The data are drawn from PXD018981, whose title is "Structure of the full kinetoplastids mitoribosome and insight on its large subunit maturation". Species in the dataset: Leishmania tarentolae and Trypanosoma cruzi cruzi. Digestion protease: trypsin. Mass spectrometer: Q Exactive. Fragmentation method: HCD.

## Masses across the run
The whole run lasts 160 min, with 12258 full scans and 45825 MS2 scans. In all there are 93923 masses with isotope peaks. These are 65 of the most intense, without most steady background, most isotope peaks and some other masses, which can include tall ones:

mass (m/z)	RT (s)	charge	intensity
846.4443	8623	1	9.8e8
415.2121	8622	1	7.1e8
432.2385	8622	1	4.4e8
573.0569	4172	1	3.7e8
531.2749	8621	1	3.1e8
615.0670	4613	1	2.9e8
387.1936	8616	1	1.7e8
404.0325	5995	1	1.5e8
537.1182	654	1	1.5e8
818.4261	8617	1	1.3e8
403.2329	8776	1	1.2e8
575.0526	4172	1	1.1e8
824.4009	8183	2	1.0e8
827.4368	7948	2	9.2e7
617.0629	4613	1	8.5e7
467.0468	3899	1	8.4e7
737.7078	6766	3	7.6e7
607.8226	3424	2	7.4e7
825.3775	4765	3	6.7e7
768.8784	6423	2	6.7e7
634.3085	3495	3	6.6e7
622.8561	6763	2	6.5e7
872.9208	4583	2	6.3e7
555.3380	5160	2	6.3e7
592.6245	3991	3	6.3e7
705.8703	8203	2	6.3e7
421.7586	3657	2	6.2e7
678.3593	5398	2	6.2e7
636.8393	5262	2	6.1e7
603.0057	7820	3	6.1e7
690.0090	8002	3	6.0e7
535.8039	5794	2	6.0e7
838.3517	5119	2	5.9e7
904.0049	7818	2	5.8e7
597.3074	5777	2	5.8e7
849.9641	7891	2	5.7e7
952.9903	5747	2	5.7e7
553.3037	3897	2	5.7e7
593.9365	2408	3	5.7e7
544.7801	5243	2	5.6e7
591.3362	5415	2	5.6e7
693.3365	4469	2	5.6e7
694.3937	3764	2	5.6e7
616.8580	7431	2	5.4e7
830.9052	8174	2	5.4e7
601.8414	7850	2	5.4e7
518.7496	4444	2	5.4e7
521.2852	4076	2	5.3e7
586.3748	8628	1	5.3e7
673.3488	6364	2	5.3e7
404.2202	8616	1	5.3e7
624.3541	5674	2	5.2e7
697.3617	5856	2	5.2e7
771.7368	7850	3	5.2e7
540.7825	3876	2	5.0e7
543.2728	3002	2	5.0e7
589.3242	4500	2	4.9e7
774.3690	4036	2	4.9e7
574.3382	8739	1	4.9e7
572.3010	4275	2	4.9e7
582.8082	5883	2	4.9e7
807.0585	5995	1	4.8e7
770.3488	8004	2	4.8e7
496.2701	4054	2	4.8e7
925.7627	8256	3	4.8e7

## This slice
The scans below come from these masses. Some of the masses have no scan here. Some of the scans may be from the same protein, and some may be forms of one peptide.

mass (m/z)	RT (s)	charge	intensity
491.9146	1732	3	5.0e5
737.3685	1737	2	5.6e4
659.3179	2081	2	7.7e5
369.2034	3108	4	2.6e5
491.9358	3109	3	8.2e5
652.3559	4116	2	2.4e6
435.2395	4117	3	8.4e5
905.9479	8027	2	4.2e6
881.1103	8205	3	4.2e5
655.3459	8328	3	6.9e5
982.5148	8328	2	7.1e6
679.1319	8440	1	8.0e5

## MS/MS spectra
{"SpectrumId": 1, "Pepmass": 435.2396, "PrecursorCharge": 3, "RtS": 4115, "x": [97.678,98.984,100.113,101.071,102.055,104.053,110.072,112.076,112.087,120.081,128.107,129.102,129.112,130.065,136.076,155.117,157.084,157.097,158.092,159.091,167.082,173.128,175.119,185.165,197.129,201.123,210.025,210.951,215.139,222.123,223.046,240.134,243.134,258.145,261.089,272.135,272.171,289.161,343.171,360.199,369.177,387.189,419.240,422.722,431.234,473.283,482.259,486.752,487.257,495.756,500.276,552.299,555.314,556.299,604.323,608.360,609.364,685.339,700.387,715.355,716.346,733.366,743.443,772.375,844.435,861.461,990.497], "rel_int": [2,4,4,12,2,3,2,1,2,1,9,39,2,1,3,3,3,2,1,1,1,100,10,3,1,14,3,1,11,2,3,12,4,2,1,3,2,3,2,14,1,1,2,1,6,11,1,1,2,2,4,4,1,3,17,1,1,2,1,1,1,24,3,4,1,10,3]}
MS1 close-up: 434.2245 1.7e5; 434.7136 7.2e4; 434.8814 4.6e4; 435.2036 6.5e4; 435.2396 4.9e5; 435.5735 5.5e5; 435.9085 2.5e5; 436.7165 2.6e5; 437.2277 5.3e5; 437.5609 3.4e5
Match: TVLEKEMLANR, firm
From: Uncharacterized protein (LtaPh_3431100, A0A640KRZ0)
Marked peaks:
mz,ion
175.119,y1
289.161,y2
360.199,y3
473.283,y4
604.323,y5
733.366,y6
861.461,y7
431.234,y7^2
990.497,y8
495.756,y8^2
552.299,y9^2
201.123,b2
700.387,b6
158.092,y1-17
272.135,y2-17
343.171,y3-17
715.355,y6-18
716.346,y6-17
844.435,y7-17
422.722,y7-17^2
486.752,y8-18^2
556.299,b10-18^2
173.128,a2
215.139,internal-LE-28
240.134,internal-EK-18
243.134,internal-LE
258.145,internal-EK
261.089,internal-EM
369.177,internal-EKE-18
387.189,internal-EKE
102.055,E immonium
104.053,M immonium
112.087,R-17 immonium
129.112,R immonium
487.257,y8-18^2+i

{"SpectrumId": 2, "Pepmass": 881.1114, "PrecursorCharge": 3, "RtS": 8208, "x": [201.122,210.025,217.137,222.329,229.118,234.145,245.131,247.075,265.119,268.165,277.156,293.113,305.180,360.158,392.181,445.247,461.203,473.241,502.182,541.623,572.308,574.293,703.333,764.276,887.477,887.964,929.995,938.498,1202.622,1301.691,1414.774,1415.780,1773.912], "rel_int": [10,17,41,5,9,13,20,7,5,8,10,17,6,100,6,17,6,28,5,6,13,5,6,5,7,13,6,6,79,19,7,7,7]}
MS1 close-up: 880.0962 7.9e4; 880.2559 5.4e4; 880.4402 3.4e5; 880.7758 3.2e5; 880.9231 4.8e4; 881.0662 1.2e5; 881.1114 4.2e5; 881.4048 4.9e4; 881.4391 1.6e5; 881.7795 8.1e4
Match: LMDLYETPFDIVPVGVRMEEASK at M+2, good
From: Uncharacterized protein (LtaPh_3431100, A0A640KRZ0)
Marked peaks:
mz,ion
234.145,y2
305.180,y3
1202.622,y11
1301.691,y12
1414.774,y13
1773.912,y16
887.477,y16^2
245.131,b2
360.158,b3
473.241,b4
217.137,a2
445.247,a4
201.122,internal-DL-28
229.118,internal-DL
247.075,internal-MD
265.119,internal-YE-28
277.156,internal-LY
293.113,internal-YE
392.181,internal-DLY
461.203,internal-TPFD
572.308,internal-PFDIV
1415.780,y13+i

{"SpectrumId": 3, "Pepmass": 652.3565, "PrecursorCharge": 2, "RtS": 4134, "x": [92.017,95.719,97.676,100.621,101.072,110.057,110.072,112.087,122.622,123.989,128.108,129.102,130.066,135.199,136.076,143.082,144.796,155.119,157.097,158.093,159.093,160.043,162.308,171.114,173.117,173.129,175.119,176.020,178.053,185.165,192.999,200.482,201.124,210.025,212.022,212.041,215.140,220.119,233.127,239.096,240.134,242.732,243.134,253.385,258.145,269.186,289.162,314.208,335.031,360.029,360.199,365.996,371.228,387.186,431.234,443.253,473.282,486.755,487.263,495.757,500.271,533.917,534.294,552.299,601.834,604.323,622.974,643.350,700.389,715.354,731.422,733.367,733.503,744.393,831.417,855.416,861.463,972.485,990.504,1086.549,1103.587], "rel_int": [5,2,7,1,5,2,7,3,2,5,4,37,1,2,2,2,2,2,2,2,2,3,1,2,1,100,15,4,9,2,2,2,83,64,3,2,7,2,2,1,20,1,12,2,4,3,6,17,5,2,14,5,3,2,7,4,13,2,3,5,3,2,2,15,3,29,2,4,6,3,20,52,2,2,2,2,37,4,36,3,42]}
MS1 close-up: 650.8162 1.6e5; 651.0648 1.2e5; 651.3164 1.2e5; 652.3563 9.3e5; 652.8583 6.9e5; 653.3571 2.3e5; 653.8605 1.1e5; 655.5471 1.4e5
The same neutral mass as scan 1, in a different charge state and at about the same time. Recurring here: scan 1's y4, y5, y6, y7, y7^2, y8, y8^2 and y9^2.
Match: TVLEKEMLANR, firm
From: Uncharacterized protein (LtaPh_3431100, A0A640KRZ0)
Marked peaks:
mz,ion
175.119,y1
289.162,y2
360.199,y3
473.282,y4
604.323,y5
733.367,y6
861.463,y7
431.234,y7^2
990.504,y8
495.757,y8^2
1103.587,y9
552.299,y9^2
601.834,y10^2
201.124,b2
314.208,b3
443.253,b4
700.389,b6
158.093,y1-17
715.354,y6-18
972.485,y8-18
486.755,y8-18^2
173.129,a2
643.350,p-18^2
215.140,internal-LE-28
240.134,internal-EK-18
243.134,internal-LE
258.145,internal-EK
371.228,internal-LEK
387.186,internal-EKE
500.271,internal-LEKE
112.087,R-17 immonium

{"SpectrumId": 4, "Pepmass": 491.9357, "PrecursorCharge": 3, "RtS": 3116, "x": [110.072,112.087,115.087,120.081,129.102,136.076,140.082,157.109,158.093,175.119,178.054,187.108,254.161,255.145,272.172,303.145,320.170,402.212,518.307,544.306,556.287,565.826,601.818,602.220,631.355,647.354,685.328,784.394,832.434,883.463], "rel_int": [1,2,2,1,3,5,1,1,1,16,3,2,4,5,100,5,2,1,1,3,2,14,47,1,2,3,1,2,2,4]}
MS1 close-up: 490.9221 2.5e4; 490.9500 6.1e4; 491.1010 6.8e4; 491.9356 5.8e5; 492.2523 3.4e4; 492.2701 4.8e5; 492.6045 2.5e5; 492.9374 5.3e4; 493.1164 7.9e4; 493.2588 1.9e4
Match: YRVVEANVRDPR, firm
From: Uncharacterized protein (LtaPh_3431100, A0A640KRZ0)
Marked peaks:
mz,ion
175.119,y1
272.172,y2
320.170,b2
518.307,b4
647.354,b5
832.434,b7
544.306,b9^2
601.818,b10^2
157.109,y1-18
158.093,y1-17
254.161,y2-18
255.145,y2-17
303.145,b2-17
402.212,b3-17
112.087,R-17 immonium
136.076,Y immonium

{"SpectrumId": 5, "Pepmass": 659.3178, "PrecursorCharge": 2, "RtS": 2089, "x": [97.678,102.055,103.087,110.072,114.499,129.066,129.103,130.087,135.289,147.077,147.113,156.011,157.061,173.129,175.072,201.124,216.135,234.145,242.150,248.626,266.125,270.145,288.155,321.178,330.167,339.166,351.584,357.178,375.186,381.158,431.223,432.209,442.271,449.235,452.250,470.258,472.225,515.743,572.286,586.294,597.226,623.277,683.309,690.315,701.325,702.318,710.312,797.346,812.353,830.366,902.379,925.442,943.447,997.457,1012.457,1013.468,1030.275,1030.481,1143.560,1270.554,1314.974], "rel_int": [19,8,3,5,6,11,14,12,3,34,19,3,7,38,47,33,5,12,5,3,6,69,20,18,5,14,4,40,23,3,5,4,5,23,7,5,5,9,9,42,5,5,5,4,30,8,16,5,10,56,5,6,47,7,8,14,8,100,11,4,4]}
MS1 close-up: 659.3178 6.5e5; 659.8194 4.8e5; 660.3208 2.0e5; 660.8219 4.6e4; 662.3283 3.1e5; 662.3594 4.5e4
Match: SSLSLEDHQSSK, firm
From: Uncharacterized protein (LtaPh_3431100, A0A640KRZ0)
Marked peaks:
mz,ion
147.113,y1
234.145,y2
321.178,y3
449.235,y4
586.294,y5
701.325,y6
830.366,y7
943.447,y8
472.225,y8^2
1030.481,y9
515.743,y9^2
1143.560,y10
572.286,y10^2
175.072,b2
288.155,b3
375.186,b4
997.457,b9
129.103,y1-18
130.087,y1-17
216.135,y2-18
431.223,y4-18
432.209,y4-17
683.309,y6-18
812.353,y7-18
925.442,y8-18
157.061,b2-18
270.145,b3-18
357.178,b4-18
470.258,b5-18
147.077,a2
173.129,internal-SL-28
201.124,internal-SL
266.125,internal-HQ
330.167,internal-SLE
102.055,E immonium
110.072,H immonium

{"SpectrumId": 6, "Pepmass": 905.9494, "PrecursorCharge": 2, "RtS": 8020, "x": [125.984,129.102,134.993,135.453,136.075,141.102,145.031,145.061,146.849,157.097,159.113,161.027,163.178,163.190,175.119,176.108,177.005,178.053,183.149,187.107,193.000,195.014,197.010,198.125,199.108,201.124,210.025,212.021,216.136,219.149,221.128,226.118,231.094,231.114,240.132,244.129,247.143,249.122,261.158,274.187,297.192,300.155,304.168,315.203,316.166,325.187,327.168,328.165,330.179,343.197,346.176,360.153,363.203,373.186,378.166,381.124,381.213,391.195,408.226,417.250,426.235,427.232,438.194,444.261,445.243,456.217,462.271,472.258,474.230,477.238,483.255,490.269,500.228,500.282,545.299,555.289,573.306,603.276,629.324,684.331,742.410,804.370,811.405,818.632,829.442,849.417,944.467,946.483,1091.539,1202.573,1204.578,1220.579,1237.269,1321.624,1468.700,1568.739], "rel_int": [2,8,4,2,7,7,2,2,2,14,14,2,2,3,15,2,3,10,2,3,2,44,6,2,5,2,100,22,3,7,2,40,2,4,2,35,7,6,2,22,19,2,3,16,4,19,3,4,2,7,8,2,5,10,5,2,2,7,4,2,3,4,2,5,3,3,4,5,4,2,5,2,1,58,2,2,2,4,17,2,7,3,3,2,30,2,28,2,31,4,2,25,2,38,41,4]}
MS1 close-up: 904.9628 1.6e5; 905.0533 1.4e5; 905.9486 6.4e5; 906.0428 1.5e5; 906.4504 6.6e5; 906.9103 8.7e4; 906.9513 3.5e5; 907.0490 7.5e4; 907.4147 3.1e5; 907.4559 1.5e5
Match: VGSVFTEFDSLEPEVR, firm
From: Uncharacterized protein (LtaPh_3431100, A0A640KRZ0)
Marked peaks:
mz,ion
175.119,y1
274.187,y2
500.282,y4
629.324,y5
742.410,y6
829.442,y7
944.467,y8
1091.539,y9
1220.579,y10
1321.624,y11
1468.700,y12
157.097,b2
244.129,b3
343.197,b4
490.269,b5
483.255,y4-17
1202.573,y10-18
226.118,b3-18
325.187,b4-18
472.258,b5-18
573.306,b6-18
849.417,b8-18
129.102,a2
216.136,a3
315.203,a4
462.271,a5
145.061,internal-GS
159.113,internal-SV-28
187.107,internal-SV
201.124,internal-SL
219.149,internal-VF-28
221.128,internal-FT-28
231.114,internal-FT-18
247.143,internal-VF
249.122,internal-FT
360.153,internal-FTE-18
378.166,internal-FTE
391.195,internal-GSVF

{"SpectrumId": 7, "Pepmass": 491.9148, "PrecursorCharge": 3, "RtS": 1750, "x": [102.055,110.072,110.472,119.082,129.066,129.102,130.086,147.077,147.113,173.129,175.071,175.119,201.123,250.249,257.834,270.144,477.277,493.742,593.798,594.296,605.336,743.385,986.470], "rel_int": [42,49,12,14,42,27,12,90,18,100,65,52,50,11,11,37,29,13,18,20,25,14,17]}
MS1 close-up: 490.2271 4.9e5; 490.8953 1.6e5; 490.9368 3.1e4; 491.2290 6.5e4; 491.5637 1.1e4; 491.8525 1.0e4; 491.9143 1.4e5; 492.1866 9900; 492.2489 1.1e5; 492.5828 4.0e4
Relative to scan 5, this peptide measures about 156.10 Da heavier. Shared peaks include that scan's b2. Moved by the same mass, divided by the ion's charge: scan 5's y3 to 477.277 (y4 here), y4 to 605.336 (y5 here), y7 to 986.470 (y8 here), y9^2 to 593.798 (y10^2 here).
Match: SSLSLEDHQSSKR, firm
From: Uncharacterized protein (LtaPh_3431100, A0A640KRZ0)
Marked peaks:
mz,ion
175.119,y1
477.277,y4
605.336,y5
986.470,y8
493.742,y8^2
593.798,y10^2
175.071,b2
270.144,b3-18
147.077,a2
173.129,internal-SL-28
201.123,internal-SL
102.055,E immonium
110.072,H immonium
594.296,y10^2+i

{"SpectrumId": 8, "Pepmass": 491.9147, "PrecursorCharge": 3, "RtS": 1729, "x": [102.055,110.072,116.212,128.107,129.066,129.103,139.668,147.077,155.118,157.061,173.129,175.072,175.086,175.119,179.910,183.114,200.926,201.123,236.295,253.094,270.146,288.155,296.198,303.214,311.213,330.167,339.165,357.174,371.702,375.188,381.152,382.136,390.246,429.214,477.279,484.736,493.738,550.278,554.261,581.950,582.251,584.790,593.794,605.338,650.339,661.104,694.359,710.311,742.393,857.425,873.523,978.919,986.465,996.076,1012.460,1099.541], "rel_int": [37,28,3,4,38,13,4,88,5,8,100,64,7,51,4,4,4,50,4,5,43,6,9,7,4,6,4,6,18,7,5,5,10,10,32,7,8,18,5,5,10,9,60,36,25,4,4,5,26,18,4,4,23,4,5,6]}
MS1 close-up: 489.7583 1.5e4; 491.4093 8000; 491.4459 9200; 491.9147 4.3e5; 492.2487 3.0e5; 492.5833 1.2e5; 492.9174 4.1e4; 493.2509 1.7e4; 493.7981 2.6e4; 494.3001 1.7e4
Same precursor as scan 7 and at about the same time. The peaks in common include that scan's b2, y1, y4, y5, y8, y8^2 and y10^2.
Match: SSLSLEDHQSSKR, firm
From: Uncharacterized protein (LtaPh_3431100, A0A640KRZ0)
Marked peaks:
mz,ion
175.119,y1
303.214,y2
390.246,y3
477.279,y4
605.338,y5
742.393,y6
371.702,y6^2
857.425,y7
429.214,y7^2
986.465,y8
493.738,y8^2
1099.541,y9
550.278,y9^2
593.794,y10^2
650.339,y11^2
175.072,b2
288.155,b3
375.188,b4
484.736,y8-18^2
584.790,y10-18^2
157.061,b2-18
270.146,b3-18
357.174,b4-18
147.077,a2
173.129,internal-SL-28
183.114,internal-SL-18
201.123,internal-SL
253.094,internal-DH
330.167,internal-SLE
381.152,internal-DHQ
382.136,internal-EDH
102.055,E immonium
110.072,H immonium

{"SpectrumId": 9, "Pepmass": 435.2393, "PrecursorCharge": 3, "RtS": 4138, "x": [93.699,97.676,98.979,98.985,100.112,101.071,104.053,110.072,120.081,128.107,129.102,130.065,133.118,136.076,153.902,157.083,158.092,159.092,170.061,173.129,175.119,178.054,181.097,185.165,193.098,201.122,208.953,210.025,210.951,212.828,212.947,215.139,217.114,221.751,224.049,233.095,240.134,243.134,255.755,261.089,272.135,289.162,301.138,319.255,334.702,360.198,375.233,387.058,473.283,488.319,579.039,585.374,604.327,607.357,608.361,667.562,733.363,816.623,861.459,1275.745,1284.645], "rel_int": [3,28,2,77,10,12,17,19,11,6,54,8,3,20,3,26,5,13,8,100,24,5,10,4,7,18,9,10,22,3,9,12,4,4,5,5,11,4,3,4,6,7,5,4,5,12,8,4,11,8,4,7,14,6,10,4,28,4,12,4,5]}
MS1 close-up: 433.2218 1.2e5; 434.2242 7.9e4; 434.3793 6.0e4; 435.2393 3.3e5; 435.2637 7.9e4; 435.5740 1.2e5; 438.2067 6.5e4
Same precursor as scan 1 and at about the same time. Shared peaks include that scan's b2, y1, y2, y3, y4, y5, y6 and y7.
Match: TVLEKEMLANR, firm
From: Uncharacterized protein (LtaPh_3431100, A0A640KRZ0)
Marked peaks:
mz,ion
175.119,y1
289.162,y2
360.198,y3
473.283,y4
604.327,y5
733.363,y6
861.459,y7
201.122,b2
158.092,y1-17
272.135,y2-17
173.129,a2
104.053,M immonium

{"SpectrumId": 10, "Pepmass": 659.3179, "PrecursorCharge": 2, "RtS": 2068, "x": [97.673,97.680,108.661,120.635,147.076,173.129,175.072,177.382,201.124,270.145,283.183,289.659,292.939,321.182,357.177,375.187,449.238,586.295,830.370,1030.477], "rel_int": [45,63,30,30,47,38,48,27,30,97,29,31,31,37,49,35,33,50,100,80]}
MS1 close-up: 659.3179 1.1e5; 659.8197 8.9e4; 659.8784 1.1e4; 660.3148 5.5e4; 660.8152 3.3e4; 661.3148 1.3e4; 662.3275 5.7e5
Same precursor as scan 5 and at about the same time. Shared peaks include that scan's b2, b4, y3, y4, y5, y7 and y9.
Match: SSLSLEDHQSSK, firm
From: Uncharacterized protein (LtaPh_3431100, A0A640KRZ0)
Marked peaks:
mz,ion
321.182,y3
449.238,y4
586.295,y5
830.370,y7
1030.477,y9
175.072,b2
375.187,b4
270.145,b3-18
357.177,b4-18
147.076,a2
173.129,internal-SL-28
201.124,internal-SL

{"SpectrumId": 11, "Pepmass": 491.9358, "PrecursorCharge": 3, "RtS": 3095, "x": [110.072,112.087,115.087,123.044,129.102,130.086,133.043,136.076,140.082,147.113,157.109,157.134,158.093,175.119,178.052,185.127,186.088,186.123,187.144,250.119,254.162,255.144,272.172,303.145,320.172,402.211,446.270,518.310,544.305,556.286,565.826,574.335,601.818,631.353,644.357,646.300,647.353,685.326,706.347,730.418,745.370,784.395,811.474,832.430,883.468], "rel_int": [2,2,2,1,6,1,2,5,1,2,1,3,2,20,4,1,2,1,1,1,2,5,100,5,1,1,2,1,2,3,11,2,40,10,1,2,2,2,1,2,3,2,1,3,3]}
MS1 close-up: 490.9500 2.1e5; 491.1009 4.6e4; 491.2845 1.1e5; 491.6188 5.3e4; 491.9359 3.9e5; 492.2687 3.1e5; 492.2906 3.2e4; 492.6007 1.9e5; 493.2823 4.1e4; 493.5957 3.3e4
The same precursor as scan 4 and at about the same time. Recurring here: that scan's b2, b4, b5, b7, b9^2, b10^2, y1 and y2.
Match: YRVVEANVRDPR, firm
From: Uncharacterized protein (LtaPh_3431100, A0A640KRZ0)
Marked peaks:
mz,ion
175.119,y1
272.172,y2
320.172,b2
518.310,b4
647.353,b5
832.430,b7
544.305,b9^2
601.818,b10^2
157.109,y1-18
158.093,y1-17
254.162,y2-18
255.144,y2-17
303.145,b2-17
402.211,b3-17
186.088,internal-AN
112.087,R-17 immonium
136.076,Y immonium
Probable second peptide in the scan: KANATC(cam)VVGGASAIR, charge 3, m/z 492.26; its peaks: y4 446.270, y6 574.335, y7 631.353, b6 646.300, y8 730.418, b7 745.370

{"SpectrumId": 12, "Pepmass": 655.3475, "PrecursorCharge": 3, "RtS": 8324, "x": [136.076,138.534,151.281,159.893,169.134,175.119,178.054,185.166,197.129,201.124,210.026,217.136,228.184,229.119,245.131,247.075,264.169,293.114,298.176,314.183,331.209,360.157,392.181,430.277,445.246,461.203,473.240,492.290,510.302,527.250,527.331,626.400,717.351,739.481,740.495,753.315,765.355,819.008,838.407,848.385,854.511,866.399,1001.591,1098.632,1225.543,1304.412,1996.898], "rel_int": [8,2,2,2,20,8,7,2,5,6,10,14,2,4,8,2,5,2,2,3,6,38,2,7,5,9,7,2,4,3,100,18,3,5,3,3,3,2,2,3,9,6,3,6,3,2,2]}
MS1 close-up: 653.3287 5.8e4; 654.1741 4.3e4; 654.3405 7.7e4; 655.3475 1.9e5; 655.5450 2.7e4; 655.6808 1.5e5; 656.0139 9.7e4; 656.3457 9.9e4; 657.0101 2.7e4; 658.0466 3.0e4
Match: LMDLYETPFDIVPVGVR, firm
From: Uncharacterized protein (LtaPh_3431100, A0A640KRZ0)
Marked peaks:
mz,ion
175.119,y1
331.209,y3
430.277,y4
527.331,y5
264.169,y5^2
626.400,y6
739.481,y7
854.511,y8
1001.591,y9
1098.632,y10
245.131,b2
360.157,b3
473.240,b4
765.355,b6
866.399,b7
1225.543,b10
314.183,y3-17
510.302,y5-17
492.290,y9-18^2
848.385,b7-18
217.136,a2
445.246,a4
838.407,a7
169.134,internal-VP-28
197.129,internal-VP
201.124,internal-DL-28
229.119,internal-DL
247.075,internal-MD
293.114,internal-YE
392.181,internal-DLY
461.203,internal-TPFD
136.076,Y immonium

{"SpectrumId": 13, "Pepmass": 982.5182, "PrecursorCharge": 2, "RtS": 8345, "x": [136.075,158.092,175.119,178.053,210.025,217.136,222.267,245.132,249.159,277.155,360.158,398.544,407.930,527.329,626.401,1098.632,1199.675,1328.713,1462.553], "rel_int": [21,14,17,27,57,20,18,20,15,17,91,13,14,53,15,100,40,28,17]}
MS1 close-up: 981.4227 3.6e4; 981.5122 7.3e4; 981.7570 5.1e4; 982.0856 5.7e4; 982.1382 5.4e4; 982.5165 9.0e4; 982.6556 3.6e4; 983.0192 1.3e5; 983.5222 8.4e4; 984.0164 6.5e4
The same neutral mass as scan 12, at another charge and at about the same time. Recurring here: scan 12's b2, b3, y1, y5, y6 and y10.
Match: LMDLYETPFDIVPVGVR, firm
From: Uncharacterized protein (LtaPh_3431100, A0A640KRZ0)
Marked peaks:
mz,ion
175.119,y1
527.329,y5
626.401,y6
1098.632,y10
1199.675,y11
1328.713,y12
245.132,b2
360.158,b3
158.092,y1-17
217.136,a2
249.159,internal-LY-28
277.155,internal-LY
136.075,Y immonium

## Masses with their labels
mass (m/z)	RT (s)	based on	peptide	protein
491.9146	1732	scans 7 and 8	SSLSLEDHQSSKR	Uncharacterized protein (A0A640KRZ0)
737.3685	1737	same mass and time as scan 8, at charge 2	SSLSLEDHQSSKR	Uncharacterized protein (A0A640KRZ0)
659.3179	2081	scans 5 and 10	SSLSLEDHQSSK	Uncharacterized protein (A0A640KRZ0)
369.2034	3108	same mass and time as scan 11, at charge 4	YRVVEANVRDPR	Uncharacterized protein (A0A640KRZ0)
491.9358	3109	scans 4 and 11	YRVVEANVRDPR	Uncharacterized protein (A0A640KRZ0)
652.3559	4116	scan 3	TVLEKEMLANR	Uncharacterized protein (A0A640KRZ0)
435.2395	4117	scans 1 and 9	TVLEKEMLANR	Uncharacterized protein (A0A640KRZ0)
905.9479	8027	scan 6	VGSVFTEFDSLEPEVR	Uncharacterized protein (A0A640KRZ0)
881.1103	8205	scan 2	LMDLYETPFDIVPVGVRMEEASK at M+2	Uncharacterized protein (A0A640KRZ0)
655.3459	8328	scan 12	LMDLYETPFDIVPVGVR	Uncharacterized protein (A0A640KRZ0)
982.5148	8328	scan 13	LMDLYETPFDIVPVGVR	Uncharacterized protein (A0A640KRZ0)
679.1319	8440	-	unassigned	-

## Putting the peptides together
- Scans 1, 2, 3, 4, 5, 6, 7, 8, 9, 10, 11, 12 and 13: 7 peptides of Uncharacterized protein (LtaPh_3431100, A0A640KRZ0). These scans cover residues 926-964, 976-988, 999-1009 and 1037-1048 of its 1072 residues.